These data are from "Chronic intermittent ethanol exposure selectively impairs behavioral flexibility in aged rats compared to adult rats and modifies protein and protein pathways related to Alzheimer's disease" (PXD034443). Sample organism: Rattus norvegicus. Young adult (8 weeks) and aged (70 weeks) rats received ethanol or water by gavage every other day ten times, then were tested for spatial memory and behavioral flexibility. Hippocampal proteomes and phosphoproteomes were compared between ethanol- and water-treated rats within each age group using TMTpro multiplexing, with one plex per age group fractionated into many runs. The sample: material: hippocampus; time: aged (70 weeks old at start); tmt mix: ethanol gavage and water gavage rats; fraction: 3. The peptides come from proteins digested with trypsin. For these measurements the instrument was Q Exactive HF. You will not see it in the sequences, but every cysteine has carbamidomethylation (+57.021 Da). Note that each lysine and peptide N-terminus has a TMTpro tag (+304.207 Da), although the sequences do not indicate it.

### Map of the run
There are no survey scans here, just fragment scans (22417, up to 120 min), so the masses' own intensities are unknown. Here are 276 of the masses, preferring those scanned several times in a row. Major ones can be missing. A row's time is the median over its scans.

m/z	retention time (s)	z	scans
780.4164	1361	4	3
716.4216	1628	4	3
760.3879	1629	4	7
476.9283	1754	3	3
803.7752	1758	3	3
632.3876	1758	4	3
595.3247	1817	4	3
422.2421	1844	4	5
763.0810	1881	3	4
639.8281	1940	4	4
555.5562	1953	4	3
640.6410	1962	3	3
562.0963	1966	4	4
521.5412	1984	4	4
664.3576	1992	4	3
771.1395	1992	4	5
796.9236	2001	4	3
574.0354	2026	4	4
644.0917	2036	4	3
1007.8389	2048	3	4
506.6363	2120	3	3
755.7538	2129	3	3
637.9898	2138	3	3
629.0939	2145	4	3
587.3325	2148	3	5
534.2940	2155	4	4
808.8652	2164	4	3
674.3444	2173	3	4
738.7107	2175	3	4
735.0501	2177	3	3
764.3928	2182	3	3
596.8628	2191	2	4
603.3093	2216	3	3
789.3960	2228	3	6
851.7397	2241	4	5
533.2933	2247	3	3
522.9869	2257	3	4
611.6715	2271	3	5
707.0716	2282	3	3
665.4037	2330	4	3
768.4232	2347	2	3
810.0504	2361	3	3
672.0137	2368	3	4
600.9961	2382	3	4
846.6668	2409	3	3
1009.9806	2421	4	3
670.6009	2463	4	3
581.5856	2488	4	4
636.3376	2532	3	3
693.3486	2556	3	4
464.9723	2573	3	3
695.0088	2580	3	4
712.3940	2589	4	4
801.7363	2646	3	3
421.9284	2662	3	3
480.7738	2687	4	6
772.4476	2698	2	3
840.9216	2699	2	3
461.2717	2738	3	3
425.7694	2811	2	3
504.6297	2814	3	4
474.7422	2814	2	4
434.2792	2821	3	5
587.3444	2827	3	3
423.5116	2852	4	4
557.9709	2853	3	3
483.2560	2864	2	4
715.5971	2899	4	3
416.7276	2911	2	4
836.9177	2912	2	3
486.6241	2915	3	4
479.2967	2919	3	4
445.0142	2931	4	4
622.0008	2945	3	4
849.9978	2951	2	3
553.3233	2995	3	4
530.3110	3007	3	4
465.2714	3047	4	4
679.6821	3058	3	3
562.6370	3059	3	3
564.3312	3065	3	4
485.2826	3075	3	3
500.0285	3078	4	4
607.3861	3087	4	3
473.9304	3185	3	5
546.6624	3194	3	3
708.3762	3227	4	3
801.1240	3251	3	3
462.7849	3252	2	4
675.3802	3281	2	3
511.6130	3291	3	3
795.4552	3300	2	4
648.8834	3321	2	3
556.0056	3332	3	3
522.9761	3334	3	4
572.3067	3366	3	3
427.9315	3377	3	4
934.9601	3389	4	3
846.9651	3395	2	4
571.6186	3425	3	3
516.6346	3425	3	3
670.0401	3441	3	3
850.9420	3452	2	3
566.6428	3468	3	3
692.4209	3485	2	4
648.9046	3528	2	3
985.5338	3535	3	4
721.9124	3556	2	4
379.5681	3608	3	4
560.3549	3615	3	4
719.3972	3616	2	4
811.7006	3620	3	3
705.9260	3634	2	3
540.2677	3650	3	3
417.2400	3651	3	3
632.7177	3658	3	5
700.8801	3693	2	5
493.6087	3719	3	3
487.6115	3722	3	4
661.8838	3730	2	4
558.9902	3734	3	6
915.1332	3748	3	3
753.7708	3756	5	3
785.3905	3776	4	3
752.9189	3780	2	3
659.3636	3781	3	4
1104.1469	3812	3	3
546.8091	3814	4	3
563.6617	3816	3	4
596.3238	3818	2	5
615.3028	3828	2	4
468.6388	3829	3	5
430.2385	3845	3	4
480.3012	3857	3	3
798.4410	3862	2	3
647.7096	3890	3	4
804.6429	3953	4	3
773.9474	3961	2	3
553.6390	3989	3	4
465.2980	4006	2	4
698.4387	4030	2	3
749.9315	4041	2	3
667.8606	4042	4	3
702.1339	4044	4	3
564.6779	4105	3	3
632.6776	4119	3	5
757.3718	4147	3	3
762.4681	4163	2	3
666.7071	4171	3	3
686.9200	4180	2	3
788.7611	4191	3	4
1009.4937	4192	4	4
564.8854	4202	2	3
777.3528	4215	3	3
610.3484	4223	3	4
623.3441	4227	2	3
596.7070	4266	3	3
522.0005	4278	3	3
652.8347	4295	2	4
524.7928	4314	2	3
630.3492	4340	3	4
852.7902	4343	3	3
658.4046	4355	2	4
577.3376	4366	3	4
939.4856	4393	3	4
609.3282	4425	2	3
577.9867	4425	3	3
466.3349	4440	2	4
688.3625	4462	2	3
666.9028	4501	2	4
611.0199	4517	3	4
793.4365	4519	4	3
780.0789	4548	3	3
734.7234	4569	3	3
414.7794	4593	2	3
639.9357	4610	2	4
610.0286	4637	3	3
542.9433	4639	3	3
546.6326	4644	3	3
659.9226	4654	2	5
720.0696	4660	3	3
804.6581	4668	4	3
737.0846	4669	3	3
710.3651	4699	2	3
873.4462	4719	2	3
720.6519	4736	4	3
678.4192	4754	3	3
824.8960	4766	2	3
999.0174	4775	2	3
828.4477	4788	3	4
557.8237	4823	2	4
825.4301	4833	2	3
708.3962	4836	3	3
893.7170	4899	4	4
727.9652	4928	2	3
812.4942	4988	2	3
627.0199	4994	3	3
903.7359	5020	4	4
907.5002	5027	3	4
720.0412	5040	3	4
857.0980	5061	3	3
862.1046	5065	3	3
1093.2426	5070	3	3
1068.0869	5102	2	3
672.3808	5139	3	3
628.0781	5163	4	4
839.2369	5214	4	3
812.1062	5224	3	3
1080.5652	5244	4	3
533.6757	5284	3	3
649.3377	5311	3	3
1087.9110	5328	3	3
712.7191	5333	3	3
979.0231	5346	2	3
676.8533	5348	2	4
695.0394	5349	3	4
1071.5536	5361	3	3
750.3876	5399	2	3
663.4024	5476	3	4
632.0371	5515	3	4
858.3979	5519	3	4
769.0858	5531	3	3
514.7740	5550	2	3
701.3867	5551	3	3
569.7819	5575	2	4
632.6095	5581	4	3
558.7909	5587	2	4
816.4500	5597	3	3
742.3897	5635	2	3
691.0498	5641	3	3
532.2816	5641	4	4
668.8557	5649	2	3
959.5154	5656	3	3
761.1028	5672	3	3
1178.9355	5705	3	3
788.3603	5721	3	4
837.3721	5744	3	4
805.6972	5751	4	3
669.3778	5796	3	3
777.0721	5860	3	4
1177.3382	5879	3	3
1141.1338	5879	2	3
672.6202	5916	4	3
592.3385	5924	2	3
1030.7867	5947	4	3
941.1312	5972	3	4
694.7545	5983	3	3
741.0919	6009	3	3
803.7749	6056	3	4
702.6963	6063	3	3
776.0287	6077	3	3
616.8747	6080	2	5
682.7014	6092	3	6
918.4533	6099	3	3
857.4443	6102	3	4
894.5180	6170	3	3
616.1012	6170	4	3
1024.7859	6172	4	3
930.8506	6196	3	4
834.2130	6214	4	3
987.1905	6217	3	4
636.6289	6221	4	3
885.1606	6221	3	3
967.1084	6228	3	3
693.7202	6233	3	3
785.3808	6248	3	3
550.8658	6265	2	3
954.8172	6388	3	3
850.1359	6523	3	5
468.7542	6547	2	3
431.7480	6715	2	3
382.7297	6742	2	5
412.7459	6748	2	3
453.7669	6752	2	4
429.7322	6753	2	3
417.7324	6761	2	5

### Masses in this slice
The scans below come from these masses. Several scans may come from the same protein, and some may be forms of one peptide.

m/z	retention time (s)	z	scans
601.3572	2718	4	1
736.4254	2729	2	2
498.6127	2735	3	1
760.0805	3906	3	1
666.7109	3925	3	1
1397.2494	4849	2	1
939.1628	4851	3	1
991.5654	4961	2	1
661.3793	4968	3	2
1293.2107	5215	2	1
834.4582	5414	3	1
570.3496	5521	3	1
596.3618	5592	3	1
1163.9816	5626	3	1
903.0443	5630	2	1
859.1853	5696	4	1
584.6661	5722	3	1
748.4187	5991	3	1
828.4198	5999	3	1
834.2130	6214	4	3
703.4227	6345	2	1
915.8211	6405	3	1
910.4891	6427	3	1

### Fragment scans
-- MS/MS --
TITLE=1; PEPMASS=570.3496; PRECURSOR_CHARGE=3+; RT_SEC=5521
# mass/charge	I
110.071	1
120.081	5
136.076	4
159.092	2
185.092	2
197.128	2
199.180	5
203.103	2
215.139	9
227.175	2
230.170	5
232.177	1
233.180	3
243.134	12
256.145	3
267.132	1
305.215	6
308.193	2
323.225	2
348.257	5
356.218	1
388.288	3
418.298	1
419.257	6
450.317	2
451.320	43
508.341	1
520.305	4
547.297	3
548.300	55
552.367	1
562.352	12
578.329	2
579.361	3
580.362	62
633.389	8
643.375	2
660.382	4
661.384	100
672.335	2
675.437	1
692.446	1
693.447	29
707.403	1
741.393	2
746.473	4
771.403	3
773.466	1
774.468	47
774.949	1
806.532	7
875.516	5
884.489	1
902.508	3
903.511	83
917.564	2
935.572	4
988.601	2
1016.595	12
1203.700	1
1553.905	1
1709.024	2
Leading candidate: NELIELLEK
Certainty: near certain
Not ruled out: none found
Source protein: Clathrin heavy chain 1 (Cltc, P11442)
Ion assignments: 451.320 (y1), 580.362 (y2), 693.447 (y3), 806.532 (y4), 935.572 (y5), 419.257 (b1), 548.300 (b2), 661.384 (b3), 774.468 (b4), 903.511 (b5), 1016.595 (b6), 562.352 (y2-H2O), 675.437 (y3-H2O), 917.564 (y5-H2O), 643.375 (b3-H2O), 520.305 (a2), 633.389 (a3), 746.473 (a4), 875.516 (a5), 988.601 (a6), 1709.024 (p), 199.180 (internal LI-CO), 215.139 (internal EL-CO), 227.175 (internal LI), 243.134 (internal EL), 356.218 (internal ELI), 305.215 (whole tag)

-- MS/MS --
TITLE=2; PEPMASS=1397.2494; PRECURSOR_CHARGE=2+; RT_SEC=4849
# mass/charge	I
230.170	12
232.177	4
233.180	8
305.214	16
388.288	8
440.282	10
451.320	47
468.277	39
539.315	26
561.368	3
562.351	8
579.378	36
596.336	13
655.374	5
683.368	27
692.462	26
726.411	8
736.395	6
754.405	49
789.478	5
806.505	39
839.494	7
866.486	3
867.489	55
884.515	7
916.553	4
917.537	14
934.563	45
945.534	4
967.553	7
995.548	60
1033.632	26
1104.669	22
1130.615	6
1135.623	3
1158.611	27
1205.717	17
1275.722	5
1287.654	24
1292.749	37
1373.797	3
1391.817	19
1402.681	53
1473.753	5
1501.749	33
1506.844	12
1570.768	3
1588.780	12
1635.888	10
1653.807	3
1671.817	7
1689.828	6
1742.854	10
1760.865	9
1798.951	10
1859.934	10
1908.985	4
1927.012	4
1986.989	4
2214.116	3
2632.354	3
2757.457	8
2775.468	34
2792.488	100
Leading candidate: YAGSALQYEDVSTAVQNLQK
Certainty: near certain
Not ruled out: none found
Source protein: Vacuolar protein sorting-associated protein VTA1 homolog (Vta1, A6JP73)
Ion assignments: 451.320 (y1), 579.378 (y2), 692.462 (y3), 806.505 (y4), 934.563 (y5), 1033.632 (y6), 1104.669 (y7), 1205.717 (y8), 1292.749 (y9), 1391.817 (y10), 1506.844 (y11), 1635.888 (y12), 1798.951 (y13), 1927.012 (y14), 468.277 (b1), 539.315 (b2), 596.336 (b3), 683.368 (b4), 754.405 (b5), 867.489 (b6), 995.548 (b7), 1158.611 (b8), 1287.654 (b9), 1402.681 (b10), 1501.749 (b11), 1588.780 (b12), 1689.828 (b13), 1760.865 (b14), 1859.934 (b15), 561.368 (y2-H2O), 562.351 (y2-NH3), 789.478 (y4-NH3), 917.537 (y5-NH3), 1275.722 (y9-NH3), 1373.797 (y10-H2O), 1908.985 (y14-H2O), 736.395 (b5-H2O), 1570.768 (b12-H2O), 1671.817 (b13-H2O), 1742.854 (b14-H2O), 440.282 (a1), 655.374 (a4), 726.411 (a5), 839.494 (a6), 967.553 (a7), 1130.615 (a8), 1473.753 (a11), 305.214 (whole tag)

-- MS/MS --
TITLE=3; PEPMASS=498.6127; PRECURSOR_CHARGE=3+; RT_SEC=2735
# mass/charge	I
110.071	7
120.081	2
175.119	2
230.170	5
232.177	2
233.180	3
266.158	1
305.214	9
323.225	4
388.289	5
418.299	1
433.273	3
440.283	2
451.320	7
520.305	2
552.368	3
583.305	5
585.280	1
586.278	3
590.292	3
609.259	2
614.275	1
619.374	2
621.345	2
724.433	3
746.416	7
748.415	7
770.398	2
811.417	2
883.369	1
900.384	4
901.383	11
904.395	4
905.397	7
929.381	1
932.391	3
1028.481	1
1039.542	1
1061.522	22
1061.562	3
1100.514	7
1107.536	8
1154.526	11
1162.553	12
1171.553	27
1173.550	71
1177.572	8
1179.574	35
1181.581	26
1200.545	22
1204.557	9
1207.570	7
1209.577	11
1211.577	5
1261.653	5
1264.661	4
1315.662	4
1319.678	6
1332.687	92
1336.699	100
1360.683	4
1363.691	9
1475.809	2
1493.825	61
Leading candidate: QSVELCK and a sodium ion in place of a proton (+21.982 Da), position not fixed by the fragments
Certainty: toss-up
Not ruled out: none found
Source protein: Clathrin heavy chain 1 (Cltc, P11442), if the peptide is right
Ion assignments: 451.320 (y1), 724.433 (y3), 1061.562 (y6), 433.273 (b1), 520.305 (b2), 619.374 (b3), 770.398 (b4), 1493.825 (p), 305.214 (whole tag)

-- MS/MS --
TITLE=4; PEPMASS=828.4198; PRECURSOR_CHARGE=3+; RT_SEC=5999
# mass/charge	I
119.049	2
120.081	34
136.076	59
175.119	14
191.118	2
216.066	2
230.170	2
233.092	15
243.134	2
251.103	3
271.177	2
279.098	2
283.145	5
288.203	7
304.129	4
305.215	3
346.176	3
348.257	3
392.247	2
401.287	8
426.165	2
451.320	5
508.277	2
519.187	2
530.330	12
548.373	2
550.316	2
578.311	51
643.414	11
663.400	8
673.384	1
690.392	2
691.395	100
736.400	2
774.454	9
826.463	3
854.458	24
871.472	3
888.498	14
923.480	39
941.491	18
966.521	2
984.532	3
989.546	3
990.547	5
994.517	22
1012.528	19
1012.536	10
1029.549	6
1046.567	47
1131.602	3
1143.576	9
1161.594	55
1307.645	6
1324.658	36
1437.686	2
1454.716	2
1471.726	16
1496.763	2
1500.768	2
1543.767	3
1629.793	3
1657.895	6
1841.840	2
Leading candidate: SDAIYSAFYDGTNMIEIIR
Certainty: near certain
Not ruled out: none found
Source protein: LDL receptor related protein 1B (Lrp1b, F1M443)
Ion assignments: 175.119 (y1), 288.203 (y2), 401.287 (y3), 530.330 (y4), 643.414 (y5), 774.454 (y6), 888.498 (y7), 989.546 (y8), 1046.567 (y9), 1161.594 (y10), 1324.658 (y11), 1471.726 (y12), 1629.793 (y14), 392.247 (b1), 578.311 (b3), 691.395 (b4), 854.458 (b5), 941.491 (b6), 1012.528 (b7), 1437.686 (b10), 271.177 (y2-NH3), 871.472 (y7-NH3), 1029.549 (y9-NH3), 1143.576 (y10-H2O), 673.384 (b4-H2O), 923.480 (b6-H2O), 994.517 (b7-H2O), 550.316 (a3), 663.400 (a4), 826.463 (a5), 984.532 (a7), 233.092 (internal YS-H2O), 243.134 (internal IE), 251.103 (internal YS), 279.098 (internal YD), 426.165 (internal FYD), 120.081 (Imm-F), 136.076 (Imm-Y), 305.215 (whole tag)

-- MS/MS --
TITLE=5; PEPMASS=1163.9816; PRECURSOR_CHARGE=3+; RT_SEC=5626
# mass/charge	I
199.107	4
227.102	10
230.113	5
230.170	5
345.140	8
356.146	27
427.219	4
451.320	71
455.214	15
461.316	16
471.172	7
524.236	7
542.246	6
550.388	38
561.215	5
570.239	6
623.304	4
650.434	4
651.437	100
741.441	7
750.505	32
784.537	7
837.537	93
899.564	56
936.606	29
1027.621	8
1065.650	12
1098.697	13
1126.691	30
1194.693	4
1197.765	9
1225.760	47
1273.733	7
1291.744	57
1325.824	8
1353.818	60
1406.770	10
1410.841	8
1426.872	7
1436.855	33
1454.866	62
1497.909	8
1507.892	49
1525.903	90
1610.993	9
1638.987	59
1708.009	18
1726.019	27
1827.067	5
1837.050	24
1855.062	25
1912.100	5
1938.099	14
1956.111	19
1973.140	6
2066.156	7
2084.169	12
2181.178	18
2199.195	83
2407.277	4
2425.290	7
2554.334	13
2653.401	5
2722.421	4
Leading candidate: RPLIDQVVQTALSETQDPEEVSVTVK
Certainty: near certain
Not ruled out: none found
Source protein: Clathrin heavy chain 1 (Cltc, P11442)
Ion assignments: 451.320 (y1), 550.388 (y2), 651.437 (y3), 750.505 (y4), 837.537 (y5), 936.606 (y6), 1065.650 (y7), 1194.693 (y8), 1291.744 (y9), 1406.770 (y10), 461.316 (b1), 784.537 (b4), 899.564 (b5), 1027.621 (b6), 1126.691 (b7), 1225.760 (b8), 1353.818 (b9), 1454.866 (b10), 1525.903 (b11), 1638.987 (b12), 1726.019 (b13), 1855.062 (b14), 1956.111 (b15), 2084.169 (b16), 2199.195 (b17), 2425.290 (b19), 2554.334 (b20), 2653.401 (b21), 1273.733 (y9-H2O), 1436.855 (b10-H2O), 1507.892 (b11-H2O), 1708.009 (b13-H2O), 1837.050 (b14-H2O), 1938.099 (b15-H2O), 2066.156 (b16-H2O), 2181.178 (b17-H2O), 2407.277 (b19-H2O), 2722.421 (b22-H2O), 1098.697 (a7), 1197.765 (a8), 1325.824 (a9), 1426.872 (a10), 1497.909 (a11), 1610.993 (a12), 1827.067 (a14), 199.107 (internal PE-CO), 227.102 (internal PE), 230.113 (internal QT), 345.140 (internal TQD), 356.146 (internal PEE), 455.214 (internal PEEV), 471.172 (internal DPEE), 542.246 (internal PEEVS)

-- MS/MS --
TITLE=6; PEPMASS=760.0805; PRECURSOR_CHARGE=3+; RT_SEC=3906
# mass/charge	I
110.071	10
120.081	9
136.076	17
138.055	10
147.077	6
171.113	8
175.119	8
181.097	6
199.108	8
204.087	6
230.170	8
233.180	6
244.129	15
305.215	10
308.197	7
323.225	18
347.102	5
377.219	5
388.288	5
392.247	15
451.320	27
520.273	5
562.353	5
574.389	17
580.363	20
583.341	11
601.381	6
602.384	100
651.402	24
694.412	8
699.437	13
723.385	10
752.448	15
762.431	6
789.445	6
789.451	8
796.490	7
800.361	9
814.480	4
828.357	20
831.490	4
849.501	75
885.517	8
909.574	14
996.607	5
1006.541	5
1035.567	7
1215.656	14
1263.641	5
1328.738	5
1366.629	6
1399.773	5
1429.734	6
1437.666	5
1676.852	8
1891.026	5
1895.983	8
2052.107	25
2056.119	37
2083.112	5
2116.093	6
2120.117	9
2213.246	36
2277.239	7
Leading candidate: SPLPPLSSCGEPTAEK
Certainty: near certain
Not ruled out: none found
Source protein: Vacuolar protein sorting 13 homolog D (Vps13d, A0A8I6GHP9)
Ion assignments: 451.320 (y1), 580.363 (y2), 651.402 (y3), 752.448 (y4), 849.501 (y5), 1035.567 (y7), 1676.852 (y13), 392.247 (b1), 602.384 (b3), 699.437 (b4), 796.490 (b5), 909.574 (b6), 996.607 (b7), 1429.734 (b11), 562.353 (y2-H2O), 831.490 (y5-H2O), 574.389 (a3), 171.113 (internal PT-CO), 181.097 (internal PT-H2O), 199.108 (internal PT), 308.197 (internal PLP), 347.102 (internal CGE), 305.215 (whole tag)

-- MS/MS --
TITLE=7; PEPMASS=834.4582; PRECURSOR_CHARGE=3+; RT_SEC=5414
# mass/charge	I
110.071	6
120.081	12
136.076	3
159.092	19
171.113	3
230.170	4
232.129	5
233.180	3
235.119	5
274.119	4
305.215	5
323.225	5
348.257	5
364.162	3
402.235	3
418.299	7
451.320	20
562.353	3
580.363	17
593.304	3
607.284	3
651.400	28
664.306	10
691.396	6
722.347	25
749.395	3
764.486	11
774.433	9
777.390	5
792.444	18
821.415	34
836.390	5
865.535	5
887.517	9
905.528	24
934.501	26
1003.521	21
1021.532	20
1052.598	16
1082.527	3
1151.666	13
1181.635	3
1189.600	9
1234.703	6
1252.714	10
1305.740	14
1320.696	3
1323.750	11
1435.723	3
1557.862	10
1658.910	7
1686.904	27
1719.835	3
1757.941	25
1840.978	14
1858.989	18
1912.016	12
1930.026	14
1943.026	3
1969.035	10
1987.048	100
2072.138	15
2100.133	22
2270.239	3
Leading candidate: ISGETIFVTAPHEATAGIIGVN
Certainty: near certain
Not ruled out: none found
Source protein: Clathrin heavy chain 1 (Cltc, P11442)
Ion assignments: 232.129 (y2), 402.235 (y4), 418.299 (b1), 562.353 (b3), 691.396 (b4), 792.444 (b5), 905.528 (b6), 1052.598 (b7), 1151.666 (b8), 1252.714 (b9), 1323.750 (b10), 1557.862 (b12), 1686.904 (b13), 1757.941 (b14), 1858.989 (b15), 1930.026 (b16), 1987.048 (b17), 2100.133 (b18), 2270.239 (b20), 774.433 (b5-H2O), 887.517 (b6-H2O), 1234.703 (b9-H2O), 1305.740 (b10-H2O), 1840.978 (b15-H2O), 1912.016 (b16-H2O), 1969.035 (b17-H2O), 1658.910 (a13), 2072.138 (a18), 171.113 (internal GI), 235.119 (internal PH), 364.162 (internal PHE), 607.284 (internal PHEATA), 110.071 (Imm-H), 120.081 (Imm-F), 305.215 (whole tag)

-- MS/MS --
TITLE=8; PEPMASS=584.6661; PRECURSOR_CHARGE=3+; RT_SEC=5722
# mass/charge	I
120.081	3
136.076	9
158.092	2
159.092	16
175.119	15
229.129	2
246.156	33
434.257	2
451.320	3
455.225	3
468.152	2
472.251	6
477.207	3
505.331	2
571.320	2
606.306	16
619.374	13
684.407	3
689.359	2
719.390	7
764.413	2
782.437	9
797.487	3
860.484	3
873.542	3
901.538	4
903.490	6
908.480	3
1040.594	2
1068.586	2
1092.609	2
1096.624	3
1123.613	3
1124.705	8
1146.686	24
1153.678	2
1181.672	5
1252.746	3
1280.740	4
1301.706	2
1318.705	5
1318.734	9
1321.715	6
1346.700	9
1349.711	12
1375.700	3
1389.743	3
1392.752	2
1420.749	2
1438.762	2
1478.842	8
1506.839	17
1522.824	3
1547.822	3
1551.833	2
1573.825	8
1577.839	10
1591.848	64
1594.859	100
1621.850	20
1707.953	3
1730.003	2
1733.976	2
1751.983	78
Leading candidate: not identified

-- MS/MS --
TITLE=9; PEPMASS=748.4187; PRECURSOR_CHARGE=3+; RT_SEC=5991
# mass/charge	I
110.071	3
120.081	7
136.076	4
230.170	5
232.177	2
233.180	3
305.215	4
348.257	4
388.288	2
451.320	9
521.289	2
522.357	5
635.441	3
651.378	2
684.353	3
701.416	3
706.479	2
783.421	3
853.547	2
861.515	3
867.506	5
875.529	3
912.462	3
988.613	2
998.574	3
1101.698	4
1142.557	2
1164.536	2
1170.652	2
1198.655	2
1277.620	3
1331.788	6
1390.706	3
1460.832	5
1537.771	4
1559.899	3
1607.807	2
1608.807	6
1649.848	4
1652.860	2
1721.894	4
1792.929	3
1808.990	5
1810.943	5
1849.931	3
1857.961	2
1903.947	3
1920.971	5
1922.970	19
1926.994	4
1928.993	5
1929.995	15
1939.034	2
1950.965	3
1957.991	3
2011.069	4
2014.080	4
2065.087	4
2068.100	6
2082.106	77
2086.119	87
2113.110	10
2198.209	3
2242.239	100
Leading candidate: ESYVETELIFALAK + a sodium ion in place of a proton (+21.982 Da) (site open)
Certainty: very likely
Not ruled out: none found
Source protein: Clathrin heavy chain 1 (Cltc, P11442)
Ion assignments: 451.320 (y1), 522.357 (y2), 635.441 (y3), 706.479 (y4), 853.547 (y5), 1331.788 (y9), 1460.832 (y10), 1559.899 (y11), 521.289 (b2), 684.353 (b3), 783.421 (b4), 912.462 (b5), 1164.536 (b7), 1277.620 (b8), 1390.706 (b9), 1537.771 (b10), 1608.807 (b11), 1721.894 (b12), 1792.929 (b13), 120.081 (Imm-F), 136.076 (Imm-Y), 305.215 (whole tag)

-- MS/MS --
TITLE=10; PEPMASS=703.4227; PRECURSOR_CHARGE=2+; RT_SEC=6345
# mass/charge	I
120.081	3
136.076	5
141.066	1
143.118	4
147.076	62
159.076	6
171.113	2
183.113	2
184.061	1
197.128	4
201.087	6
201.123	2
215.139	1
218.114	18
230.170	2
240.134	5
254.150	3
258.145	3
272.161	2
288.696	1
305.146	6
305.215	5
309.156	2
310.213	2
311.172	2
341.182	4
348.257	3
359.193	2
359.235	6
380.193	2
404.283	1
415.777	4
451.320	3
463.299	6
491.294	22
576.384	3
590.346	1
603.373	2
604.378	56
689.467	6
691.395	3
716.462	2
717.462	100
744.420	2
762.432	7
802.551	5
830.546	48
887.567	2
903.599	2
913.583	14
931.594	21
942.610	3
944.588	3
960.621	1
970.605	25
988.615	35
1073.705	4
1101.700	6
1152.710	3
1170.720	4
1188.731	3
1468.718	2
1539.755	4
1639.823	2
Leading candidate: WLLLTGISAQ
Certainty: near certain
Not ruled out: none found
Source protein: Clathrin heavy chain 1 (Cltc, P11442)
Ion assignments: 147.076 (y1), 218.114 (y2), 305.146 (y3), 491.294 (b1), 604.378 (b2), 717.462 (b3), 830.546 (b4), 931.594 (b5), 988.615 (b6), 1101.700 (b7), 1188.731 (b8), 201.087 (y2-NH3), 913.583 (b5-H2O), 970.605 (b6-H2O), 1170.720 (b8-H2O), 463.299 (a1), 576.384 (a2), 689.467 (a3), 802.551 (a4), 903.599 (a5), 960.621 (a6), 1073.705 (a7), 141.066 (internal TG-H2O), 143.118 (internal GI-CO), 159.076 (internal TG), 171.113 (internal GI), 183.113 (internal IS-H2O), 197.128 (internal LT-H2O), 201.123 (internal IS), 215.139 (internal LT), 240.134 (internal GIS-H2O), 254.150 (internal LTG-H2O), 258.145 (internal GIS), 272.161 (internal LTG), 359.193 (internal TGIS), 305.215 (whole tag)

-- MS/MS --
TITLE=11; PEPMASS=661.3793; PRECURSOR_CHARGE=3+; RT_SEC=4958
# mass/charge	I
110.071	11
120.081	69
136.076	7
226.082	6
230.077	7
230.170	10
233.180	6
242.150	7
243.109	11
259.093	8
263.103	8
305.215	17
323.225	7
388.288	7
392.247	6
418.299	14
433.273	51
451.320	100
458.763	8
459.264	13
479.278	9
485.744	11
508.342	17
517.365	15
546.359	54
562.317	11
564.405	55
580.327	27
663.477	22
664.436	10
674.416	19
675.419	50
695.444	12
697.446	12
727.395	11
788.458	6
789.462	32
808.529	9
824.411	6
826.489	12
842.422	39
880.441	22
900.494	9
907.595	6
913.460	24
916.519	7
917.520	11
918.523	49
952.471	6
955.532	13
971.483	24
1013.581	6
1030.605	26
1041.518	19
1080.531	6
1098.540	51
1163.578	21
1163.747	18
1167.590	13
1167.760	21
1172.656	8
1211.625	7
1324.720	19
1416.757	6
Leading candidate: QIQNQLEEMLK
Certainty: near certain
Not ruled out: none found
Source protein: BAR/IMD domain-containing adapter protein 2 (Baiap2, Q6GMN2)
Ion assignments: 451.320 (y1), 564.405 (y2), 695.444 (y3), 433.273 (b1), 546.359 (b2), 674.416 (b3), 788.458 (b4), 916.519 (b5), 305.215 (whole tag)

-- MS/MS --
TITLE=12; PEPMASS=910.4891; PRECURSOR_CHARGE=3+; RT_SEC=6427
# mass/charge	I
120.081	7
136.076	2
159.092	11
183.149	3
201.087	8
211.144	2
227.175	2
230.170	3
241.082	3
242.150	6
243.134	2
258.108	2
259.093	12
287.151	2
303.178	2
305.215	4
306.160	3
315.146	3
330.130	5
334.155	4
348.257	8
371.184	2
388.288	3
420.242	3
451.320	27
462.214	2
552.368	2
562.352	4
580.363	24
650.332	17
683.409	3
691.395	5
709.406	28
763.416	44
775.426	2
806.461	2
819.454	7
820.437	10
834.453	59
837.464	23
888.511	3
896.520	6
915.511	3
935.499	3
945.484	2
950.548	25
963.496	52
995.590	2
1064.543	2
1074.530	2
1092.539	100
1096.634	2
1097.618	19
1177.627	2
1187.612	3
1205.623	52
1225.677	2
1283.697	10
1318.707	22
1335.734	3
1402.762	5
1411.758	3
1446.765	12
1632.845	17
Leading candidate: DTELAEELLQWFLQEEK
Certainty: near certain
Not ruled out: none found
Source protein: Clathrin heavy chain 1 (Cltc, P11442)
Ion assignments: 451.320 (y1), 580.363 (y2), 709.406 (y3), 837.464 (y4), 950.548 (y5), 1097.618 (y6), 1283.697 (y7), 1411.758 (y8), 420.242 (b1), 650.332 (b3), 763.416 (b4), 834.453 (b5), 963.496 (b6), 1092.539 (b7), 1205.623 (b8), 1318.707 (b9), 1446.765 (b10), 1632.845 (b11), 562.352 (y2-H2O), 691.395 (y3-H2O), 819.454 (y4-H2O), 820.437 (y4-NH3), 945.484 (b6-H2O), 1074.530 (b7-H2O), 1187.612 (b8-H2O), 806.461 (a5), 935.499 (a6), 1064.543 (a7), 1177.627 (a8), 201.087 (internal AE), 227.175 (internal LL), 241.082 (internal EE-H2O), 242.150 (internal LQ), 243.134 (internal EL), 258.108 (internal QE), 259.093 (internal EE), 287.151 (internal QW-CO), 306.160 (internal WF-CO), 315.146 (internal QW), 330.130 (internal AEE), 334.155 (internal WF), 462.214 (internal QWF), 120.081 (Imm-F), 159.092 (Imm-W), 305.215 (whole tag)

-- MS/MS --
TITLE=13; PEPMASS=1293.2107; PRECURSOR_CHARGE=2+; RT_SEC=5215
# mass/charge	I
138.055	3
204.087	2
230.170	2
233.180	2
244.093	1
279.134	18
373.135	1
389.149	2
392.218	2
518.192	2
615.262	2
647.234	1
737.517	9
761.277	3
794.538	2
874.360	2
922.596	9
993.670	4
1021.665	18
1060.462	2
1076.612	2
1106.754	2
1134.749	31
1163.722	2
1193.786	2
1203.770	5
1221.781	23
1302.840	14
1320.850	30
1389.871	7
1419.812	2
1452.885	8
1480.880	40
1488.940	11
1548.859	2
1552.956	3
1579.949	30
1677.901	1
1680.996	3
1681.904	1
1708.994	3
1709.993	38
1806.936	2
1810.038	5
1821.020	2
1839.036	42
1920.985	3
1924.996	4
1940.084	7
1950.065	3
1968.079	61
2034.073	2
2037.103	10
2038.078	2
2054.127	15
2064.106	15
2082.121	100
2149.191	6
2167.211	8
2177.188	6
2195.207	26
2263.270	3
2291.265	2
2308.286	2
Leading candidate: KGQVLSVCVEEENIIPY
Certainty: near certain
Not ruled out: none found
Source protein: Clathrin heavy chain 1 (Cltc, P11442)
Ion assignments: 279.134 (y2), 392.218 (y3), 737.517 (b1), 794.538 (b2), 922.596 (b3), 1021.665 (b4), 1134.749 (b5), 1221.781 (b6), 1320.850 (b7), 1480.880 (b8), 1579.949 (b9), 1708.994 (b10), 1203.770 (b6-H2O), 1302.840 (b7-H2O), 1821.020 (b11-NH3), 1950.065 (b12-NH3), 2064.106 (b13-NH3), 2177.188 (b14-NH3), 993.670 (a4), 1106.754 (a5), 1193.786 (a6), 1452.885 (a8), 1680.996 (a10), 373.135 (internal EEN), 389.149 (internal CVE), 518.192 (internal CVEE)

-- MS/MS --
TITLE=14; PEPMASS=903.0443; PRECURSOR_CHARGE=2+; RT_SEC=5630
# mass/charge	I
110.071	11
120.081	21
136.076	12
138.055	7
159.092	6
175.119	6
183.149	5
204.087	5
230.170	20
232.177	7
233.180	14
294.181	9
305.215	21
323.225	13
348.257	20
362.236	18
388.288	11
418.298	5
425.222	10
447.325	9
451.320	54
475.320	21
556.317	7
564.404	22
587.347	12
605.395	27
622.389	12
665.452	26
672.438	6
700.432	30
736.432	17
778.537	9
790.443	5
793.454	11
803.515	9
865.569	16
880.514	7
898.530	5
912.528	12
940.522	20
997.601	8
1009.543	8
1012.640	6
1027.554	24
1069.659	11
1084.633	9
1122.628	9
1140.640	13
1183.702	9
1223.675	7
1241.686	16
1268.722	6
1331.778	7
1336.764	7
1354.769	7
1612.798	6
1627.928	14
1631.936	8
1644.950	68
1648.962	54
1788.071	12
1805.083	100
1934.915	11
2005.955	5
Leading candidate: GIFNGFSITLK
Certainty: near certain
Not ruled out: none found
Source protein: Solute carrier family 25 member 3 (Slc25a3, P16036)
Ion assignments: 451.320 (y1), 564.404 (y2), 665.452 (y3), 778.537 (y4), 865.569 (y5), 1012.640 (y6), 1069.659 (y7), 1183.702 (y8), 362.236 (b1), 475.320 (b2), 622.389 (b3), 736.432 (b4), 793.454 (b5), 940.522 (b6), 1027.554 (b7), 1140.640 (b8), 1241.686 (b9), 1354.769 (b10), 1009.543 (b7-H2O), 1122.628 (b8-H2O), 1223.675 (b9-H2O), 1336.764 (b10-H2O), 447.325 (a2), 912.528 (a6), 1805.083 (p), 120.081 (Imm-F), 305.215 (whole tag)

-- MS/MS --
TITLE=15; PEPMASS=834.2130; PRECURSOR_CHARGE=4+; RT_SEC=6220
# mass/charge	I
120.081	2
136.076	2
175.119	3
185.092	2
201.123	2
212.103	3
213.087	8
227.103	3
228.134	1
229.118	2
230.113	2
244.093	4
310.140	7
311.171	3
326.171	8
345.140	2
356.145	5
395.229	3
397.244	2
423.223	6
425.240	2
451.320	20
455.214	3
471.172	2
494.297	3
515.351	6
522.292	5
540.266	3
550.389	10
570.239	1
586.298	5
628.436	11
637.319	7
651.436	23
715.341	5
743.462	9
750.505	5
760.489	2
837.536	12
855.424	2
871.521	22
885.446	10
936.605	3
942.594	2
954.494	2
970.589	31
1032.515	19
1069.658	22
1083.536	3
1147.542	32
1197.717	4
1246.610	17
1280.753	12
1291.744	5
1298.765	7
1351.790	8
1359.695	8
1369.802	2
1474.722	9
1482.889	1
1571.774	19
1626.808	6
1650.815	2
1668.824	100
Compared with scan 5, this peptide measures about 156.10 Da lighter. The peaks in common include scan 5's y1, y2, y3, y4, y5, y6 and y9. Moved by the same mass: that scan's b4 to 628.436 (b3 here), b5 to 743.462 (b4 here), b6 to 871.521 (b5 here), b7 to 970.589 (b6 here), b8 to 1069.658 (b7 here).
Leading candidate: PLIDQVVQTALSETQDPEEVSVTVK
Certainty: near certain
Not ruled out: none found
Source protein: Clathrin heavy chain 1 (Cltc, P11442)
Ion assignments: 451.320 (y1), 550.389 (y2), 651.436 (y3), 750.505 (y4), 837.536 (y5), 936.605 (y6), 1291.744 (y9), 515.351 (b2), 628.436 (b3), 743.462 (b4), 871.521 (b5), 970.589 (b6), 1069.658 (b7), 1197.717 (b8), 1298.765 (b9), 1369.802 (b10), 1482.889 (b11), 1280.753 (b9-H2O), 1351.790 (b10-H2O), 942.594 (a6), 345.140 (internal TQD), 356.145 (internal PEE), 455.214 (internal PEEV), 471.172 (internal DPEE)

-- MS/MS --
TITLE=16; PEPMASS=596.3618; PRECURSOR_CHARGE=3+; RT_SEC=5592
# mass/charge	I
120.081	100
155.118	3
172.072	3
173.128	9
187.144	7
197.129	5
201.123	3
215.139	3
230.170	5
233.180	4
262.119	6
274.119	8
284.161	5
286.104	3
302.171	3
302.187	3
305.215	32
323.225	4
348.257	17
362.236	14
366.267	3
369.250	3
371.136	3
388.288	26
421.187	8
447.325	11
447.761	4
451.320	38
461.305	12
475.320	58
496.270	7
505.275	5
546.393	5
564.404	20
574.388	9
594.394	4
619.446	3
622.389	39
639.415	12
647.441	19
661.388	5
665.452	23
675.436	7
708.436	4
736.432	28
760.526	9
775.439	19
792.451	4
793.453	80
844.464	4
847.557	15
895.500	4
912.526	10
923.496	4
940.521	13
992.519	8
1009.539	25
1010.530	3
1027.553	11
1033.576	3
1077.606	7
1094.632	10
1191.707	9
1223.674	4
Compared with scan 14, this peptide measures about 18.01 Da lighter. Recurring here: that scan's b2, b3, b4, b5, b6, b7, y1 and y2. Moved by the same mass: that scan's b9 to 1223.674, y3 to 647.441, y4 to 760.526, y5 to 847.557.
Leading candidate: GIFNGFSIT[-18.0106]LK
Certainty: toss-up
Not ruled out: GIFNGFS[-18.0106]ITLK (long shot)
The site of the modification is ambiguous.
Source protein: Solute carrier family 25 member 3 (Slc25a3, P16036)
Ion assignments (best match): 451.320 (y1), 564.404 (y2), 647.441 (y3), 760.526 (y4), 847.557 (y5), 362.236 (b1), 475.320 (b2), 622.389 (b3), 736.432 (b4), 793.453 (b5), 940.521 (b6), 1027.553 (b7), 1223.674 (b9), 546.393 (y2-H2O), 775.439 (b5-H2O), 923.496 (b6-NH3), 1009.539 (b7-H2O), 1010.530 (b7-NH3), 447.325 (a2), 594.394 (a3), 708.436 (a4), 912.526 (a6), 172.072 (internal NG), 173.128 (internal SI-CO), 197.129 (internal IT[-18.0106]), 201.123 (internal SI), 262.119 (internal FN), 284.161 (internal SIT[-18.0106]), 120.081 (Imm-F), 305.215 (whole tag)

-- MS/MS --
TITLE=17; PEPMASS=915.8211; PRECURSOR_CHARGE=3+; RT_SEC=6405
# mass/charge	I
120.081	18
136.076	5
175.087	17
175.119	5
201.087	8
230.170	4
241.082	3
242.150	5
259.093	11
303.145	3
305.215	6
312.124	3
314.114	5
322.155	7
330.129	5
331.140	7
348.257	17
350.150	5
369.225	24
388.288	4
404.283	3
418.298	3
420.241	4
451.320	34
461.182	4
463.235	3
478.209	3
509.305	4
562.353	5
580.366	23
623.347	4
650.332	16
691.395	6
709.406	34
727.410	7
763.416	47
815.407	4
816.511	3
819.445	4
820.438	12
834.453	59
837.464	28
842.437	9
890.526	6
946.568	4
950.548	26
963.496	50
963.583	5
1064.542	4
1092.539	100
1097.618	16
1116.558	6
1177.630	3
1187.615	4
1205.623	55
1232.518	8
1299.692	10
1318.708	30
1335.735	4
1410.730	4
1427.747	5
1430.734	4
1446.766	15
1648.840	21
Compared with scan 12, this peptide measures about 16.00 Da heavier. The peaks in common include that scan's b9, b10, y1, y2, y3, y4, y5 and y6. Shifted by that mass: scan 12's b11 to 1648.840, y7 to 1299.692, y8 to 1427.747.
Leading candidate: DTELAEELLQW[+15.9949]FLQEEK
Certainty: very likely
Not ruled out: none found
Source protein: Clathrin heavy chain 1 (Cltc, P11442)
Ion assignments: 451.320 (y1), 580.366 (y2), 709.406 (y3), 837.464 (y4), 950.548 (y5), 1097.618 (y6), 1299.692 (y7), 1427.747 (y8), 420.241 (b1), 650.332 (b3), 763.416 (b4), 834.453 (b5), 963.496 (b6), 1092.539 (b7), 1205.623 (b8), 1318.708 (b9), 1446.766 (b10), 1648.840 (b11), 562.353 (y2-H2O), 691.395 (y3-H2O), 820.438 (y4-NH3), 1410.730 (y8-NH3), 1187.615 (b8-H2O), 1064.542 (a7), 1177.630 (a8), 201.087 (internal AE), 241.082 (internal EE-H2O), 242.150 (internal LQ), 259.093 (internal EE), 303.145 (internal QW[+15.9949]-CO), 322.155 (internal W[+15.9949]F-CO), 330.129 (internal AEE), 331.140 (internal QW[+15.9949]), 350.150 (internal W[+15.9949]F), 463.235 (internal W[+15.9949]FL), 478.209 (internal QW[+15.9949]F), 120.081 (Imm-F), 305.215 (whole tag)

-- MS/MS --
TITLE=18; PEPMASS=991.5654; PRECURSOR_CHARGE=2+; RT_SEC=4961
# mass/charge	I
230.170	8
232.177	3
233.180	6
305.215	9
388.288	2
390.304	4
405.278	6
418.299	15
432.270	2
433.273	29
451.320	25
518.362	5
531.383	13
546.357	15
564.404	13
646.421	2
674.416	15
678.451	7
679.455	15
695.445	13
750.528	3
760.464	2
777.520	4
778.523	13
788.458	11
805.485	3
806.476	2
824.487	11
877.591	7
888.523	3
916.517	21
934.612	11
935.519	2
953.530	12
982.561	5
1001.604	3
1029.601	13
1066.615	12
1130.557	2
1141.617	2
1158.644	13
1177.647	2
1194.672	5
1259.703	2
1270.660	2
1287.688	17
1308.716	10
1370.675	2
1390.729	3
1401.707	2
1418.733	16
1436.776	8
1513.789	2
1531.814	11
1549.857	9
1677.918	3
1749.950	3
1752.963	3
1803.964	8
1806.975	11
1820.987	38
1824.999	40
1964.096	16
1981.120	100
Same neutral mass as scan 11, in a different charge state and at about the same time. The peaks in common include scan 11's b1, b2, b3, b4, b5, y1, y2 and y3.
Leading candidate: QIQNQLEEMLK
Certainty: near certain
Not ruled out: none found
Source protein: BAR/IMD domain-containing adapter protein 2 (Baiap2, Q6GMN2)
Ion assignments: 451.320 (y1), 564.404 (y2), 695.445 (y3), 824.487 (y4), 953.530 (y5), 1066.615 (y6), 1194.672 (y7), 1308.716 (y8), 1436.776 (y9), 1549.857 (y10), 433.273 (b1), 546.357 (b2), 674.416 (b3), 788.458 (b4), 916.517 (b5), 1029.601 (b6), 1158.644 (b7), 1287.688 (b8), 1418.733 (b9), 1531.814 (b10), 806.476 (y4-H2O), 935.519 (y5-H2O), 1177.647 (y7-NH3), 1141.617 (b7-NH3), 1270.660 (b8-NH3), 1401.707 (b9-NH3), 1513.789 (b10-H2O), 405.278 (a1), 518.362 (a2), 646.421 (a3), 760.464 (a4), 888.523 (a5), 1001.604 (a6), 1390.729 (a9), 982.561 (p-H2O^2+), 305.215 (whole tag)

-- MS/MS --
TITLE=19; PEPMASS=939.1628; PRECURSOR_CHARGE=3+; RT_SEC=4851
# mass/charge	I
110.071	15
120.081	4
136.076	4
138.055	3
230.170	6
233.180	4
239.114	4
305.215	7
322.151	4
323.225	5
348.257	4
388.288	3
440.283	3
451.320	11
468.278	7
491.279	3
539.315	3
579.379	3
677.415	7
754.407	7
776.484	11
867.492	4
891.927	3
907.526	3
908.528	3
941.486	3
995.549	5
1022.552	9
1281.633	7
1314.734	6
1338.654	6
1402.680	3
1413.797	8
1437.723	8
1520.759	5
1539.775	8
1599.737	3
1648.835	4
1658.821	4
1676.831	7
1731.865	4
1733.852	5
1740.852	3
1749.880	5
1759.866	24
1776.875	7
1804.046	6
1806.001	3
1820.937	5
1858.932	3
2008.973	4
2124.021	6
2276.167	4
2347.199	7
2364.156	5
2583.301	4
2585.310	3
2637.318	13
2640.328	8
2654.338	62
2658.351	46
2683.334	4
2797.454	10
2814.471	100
Leading candidate: none found

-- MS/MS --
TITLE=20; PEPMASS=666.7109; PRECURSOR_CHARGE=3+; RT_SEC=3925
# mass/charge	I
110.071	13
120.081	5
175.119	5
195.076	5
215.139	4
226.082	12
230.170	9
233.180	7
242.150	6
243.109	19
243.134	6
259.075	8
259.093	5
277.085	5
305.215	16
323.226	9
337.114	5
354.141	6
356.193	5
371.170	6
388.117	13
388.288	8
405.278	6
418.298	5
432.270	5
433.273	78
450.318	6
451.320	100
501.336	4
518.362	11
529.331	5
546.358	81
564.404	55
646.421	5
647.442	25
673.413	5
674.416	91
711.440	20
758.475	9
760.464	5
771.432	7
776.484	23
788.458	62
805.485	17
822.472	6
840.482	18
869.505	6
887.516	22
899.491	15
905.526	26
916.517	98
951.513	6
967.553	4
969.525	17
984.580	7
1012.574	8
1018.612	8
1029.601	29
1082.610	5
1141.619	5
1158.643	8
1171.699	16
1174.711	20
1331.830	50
Compared with scan 18, this peptide measures about 15.99 Da heavier. Shared peaks include that scan's b2, b3, b4, b5, b6, b7, y1 and y2. Shifted by that mass: that scan's y3 to 711.440, y4 to 840.482, y5 to 969.525, y6 to 1082.610.
Leading candidate: QIQNQLEEM[+15.9949]LK
Certainty: near certain
Not ruled out: none found
Source protein: BAR/IMD domain-containing adapter protein 2 (Baiap2, Q6GMN2)
Ion assignments: 451.320 (y1), 564.404 (y2), 711.440 (y3), 840.482 (y4), 969.525 (y5), 1082.610 (y6), 433.273 (b1), 546.358 (b2), 674.416 (b3), 788.458 (b4), 916.517 (b5), 1029.601 (b6), 1158.643 (b7), 647.442 (y3-CH4SO), 776.484 (y4-CH4SO), 822.472 (y4-H2O), 905.526 (y5-CH4SO), 951.513 (y5-H2O), 1018.612 (y6-CH4SO), 529.331 (b2-NH3), 771.432 (b4-NH3), 899.491 (b5-NH3), 1012.574 (b6-NH3), 1141.619 (b7-NH3), 405.278 (a1), 518.362 (a2), 646.421 (a3), 760.464 (a4), 215.139 (internal LE-CO), 242.150 (internal IQ), 243.109 (internal QN), 243.134 (internal LE), 259.075 (internal EM[+15.9949]-H2O), 259.093 (internal EE), 277.085 (internal EM[+15.9949]), 356.193 (internal IQN), 371.170 (internal QNQ), 305.215 (whole tag)

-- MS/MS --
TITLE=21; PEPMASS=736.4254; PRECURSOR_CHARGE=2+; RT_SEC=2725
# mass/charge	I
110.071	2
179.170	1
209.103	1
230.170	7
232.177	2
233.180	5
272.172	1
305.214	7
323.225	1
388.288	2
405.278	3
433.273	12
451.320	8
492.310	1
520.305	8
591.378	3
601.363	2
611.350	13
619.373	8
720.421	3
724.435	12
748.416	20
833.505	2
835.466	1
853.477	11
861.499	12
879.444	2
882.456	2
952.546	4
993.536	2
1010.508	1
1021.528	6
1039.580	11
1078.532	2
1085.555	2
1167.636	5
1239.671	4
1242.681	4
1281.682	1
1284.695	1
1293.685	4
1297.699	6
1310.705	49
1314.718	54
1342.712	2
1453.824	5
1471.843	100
Leading candidate: QSVELCK
Certainty: near certain
Not ruled out: none found
Source protein: Clathrin heavy chain 1 (Cltc, P11442)
Ion assignments: 451.320 (y1), 611.350 (y2), 724.435 (y3), 853.477 (y4), 952.546 (y5), 1039.580 (y6), 433.273 (b1), 520.305 (b2), 619.373 (b3), 748.416 (b4), 861.499 (b5), 1021.528 (b6), 835.466 (y4-H2O), 601.363 (b3-H2O), 405.278 (a1), 492.310 (a2), 591.378 (a3), 720.421 (a4), 833.505 (a5), 993.536 (a6), 1471.843 (p), 305.214 (whole tag)

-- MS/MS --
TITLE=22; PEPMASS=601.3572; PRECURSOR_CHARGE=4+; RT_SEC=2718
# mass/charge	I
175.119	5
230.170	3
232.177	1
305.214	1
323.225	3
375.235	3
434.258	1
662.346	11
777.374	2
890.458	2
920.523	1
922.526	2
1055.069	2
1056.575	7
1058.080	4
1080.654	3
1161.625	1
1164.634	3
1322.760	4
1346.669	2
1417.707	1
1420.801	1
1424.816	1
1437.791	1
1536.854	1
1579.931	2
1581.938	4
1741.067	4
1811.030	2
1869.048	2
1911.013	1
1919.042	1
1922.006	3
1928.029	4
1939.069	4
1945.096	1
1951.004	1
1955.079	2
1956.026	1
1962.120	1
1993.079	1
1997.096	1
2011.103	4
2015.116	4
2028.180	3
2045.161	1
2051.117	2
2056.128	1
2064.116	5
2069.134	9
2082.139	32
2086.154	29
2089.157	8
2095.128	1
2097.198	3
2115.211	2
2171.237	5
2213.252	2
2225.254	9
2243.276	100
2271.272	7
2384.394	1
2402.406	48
Leading candidate: EKVDKLDASESLR
Certainty: very likely
Not ruled out: none found
Source protein: a variant or close relative of Clathrin heavy chain 1 (Cltc, P11442)
Ion assignments: 175.119 (y1), 375.235 (y3), 662.346 (y6), 777.374 (y7), 890.458 (y8), 1322.760 (y9), 1437.791 (y10), 1536.854 (y11), 434.258 (b1), 1080.654 (b4), 1741.067 (b7), 2028.180 (b10), 2115.211 (b11), 2097.198 (b11-H2O), 2402.406 (p), 305.214 (whole tag)

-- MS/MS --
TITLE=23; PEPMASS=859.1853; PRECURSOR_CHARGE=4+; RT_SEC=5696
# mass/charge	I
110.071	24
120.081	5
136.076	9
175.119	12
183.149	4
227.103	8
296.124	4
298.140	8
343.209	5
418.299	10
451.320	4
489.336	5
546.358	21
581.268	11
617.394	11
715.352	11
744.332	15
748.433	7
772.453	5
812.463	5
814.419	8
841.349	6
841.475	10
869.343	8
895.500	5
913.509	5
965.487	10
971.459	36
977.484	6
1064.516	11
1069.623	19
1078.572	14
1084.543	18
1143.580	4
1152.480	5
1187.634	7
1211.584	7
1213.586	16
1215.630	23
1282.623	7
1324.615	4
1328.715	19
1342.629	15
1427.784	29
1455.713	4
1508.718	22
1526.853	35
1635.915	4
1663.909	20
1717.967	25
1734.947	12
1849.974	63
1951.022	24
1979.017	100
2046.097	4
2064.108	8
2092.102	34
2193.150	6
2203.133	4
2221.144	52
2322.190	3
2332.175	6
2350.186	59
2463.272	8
Leading candidate: LAQMCGLHIVVHADELEELINYYQDR
Certainty: near certain
Not ruled out: none found
Source protein: Clathrin heavy chain 1 (Cltc, P11442)
Ion assignments: 175.119 (y1), 581.268 (y4), 744.332 (y5), 971.459 (y7), 1084.543 (y8), 1213.586 (y9), 1342.629 (y10), 1455.713 (y11), 1508.718 (y25^2+), 418.299 (b1), 489.336 (b2), 617.394 (b3), 748.433 (b4), 965.487 (b6), 1078.572 (b7), 1215.630 (b8), 1328.715 (b9), 1427.784 (b10), 1526.853 (b11), 1663.909 (b12), 1734.947 (b13), 1849.974 (b14), 1979.017 (b15), 2092.102 (b16), 2221.144 (b17), 2350.186 (b18), 2463.272 (b19), 841.349 (y6-NH3), 1324.615 (y10-H2O), 2203.133 (b17-H2O), 2332.175 (b18-H2O), 1187.634 (a8), 1635.915 (a12), 1951.022 (a15), 2064.108 (a16), 2193.150 (a17), 2322.190 (a18), 110.071 (Imm-H), 136.076 (Imm-Y)

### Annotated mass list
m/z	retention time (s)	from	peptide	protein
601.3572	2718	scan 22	EKVDKLDASESLR	a variant or close relative of Cltc
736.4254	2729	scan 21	QSVELCK	Cltc
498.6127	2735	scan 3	QSVELCK, carrying a sodium ion in place of a proton (+21.982 Da) at an undetermined site (only a guess)	Cltc, if the peptide is right
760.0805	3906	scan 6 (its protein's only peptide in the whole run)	SPLPPLSSCGEPTAEK	Vps13d (rests on one peptide)
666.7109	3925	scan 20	QIQNQLEEM[+15.9949]LK	Baiap2
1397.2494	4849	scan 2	YAGSALQYEDVSTAVQNLQK	Vta1
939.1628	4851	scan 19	unknown	-
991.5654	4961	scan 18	QIQNQLEEMLK	Baiap2
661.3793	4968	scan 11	QIQNQLEEMLK	Baiap2
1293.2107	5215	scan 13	KGQVLSVCVEEENIIPY	Cltc
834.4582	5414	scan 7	ISGETIFVTAPHEATAGIIGVN	Cltc
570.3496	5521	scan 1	NELIELLEK	Cltc
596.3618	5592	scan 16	GIFNGFSIT[-18.0106]LK (site uncertain)	Slc25a3
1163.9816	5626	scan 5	RPLIDQVVQTALSETQDPEEVSVTVK	Cltc
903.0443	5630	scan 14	GIFNGFSITLK	Slc25a3
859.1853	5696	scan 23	LAQMCGLHIVVHADELEELINYYQDR	Cltc
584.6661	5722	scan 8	unknown	-
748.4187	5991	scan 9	ESYVETELIFALAK + a sodium ion in place of a proton (+21.982 Da) (site open)	Cltc
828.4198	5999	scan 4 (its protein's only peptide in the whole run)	SDAIYSAFYDGTNMIEIIR	Lrp1b (rests on one peptide)
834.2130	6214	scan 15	PLIDQVVQTALSETQDPEEVSVTVK	Cltc
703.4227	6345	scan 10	WLLLTGISAQ	Cltc
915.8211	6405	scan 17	DTELAEELLQW[+15.9949]FLQEEK	Cltc
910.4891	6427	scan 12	DTELAEELLQWFLQEEK	Cltc

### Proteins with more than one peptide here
- Scans 1, 5, 7, 9, 10, 12, 13, 15, 17, 21, 22 and 23: 11 peptides of Clathrin heavy chain 1 (Cltc, P11442) or of its close relatives. Scan 3 may belong here too.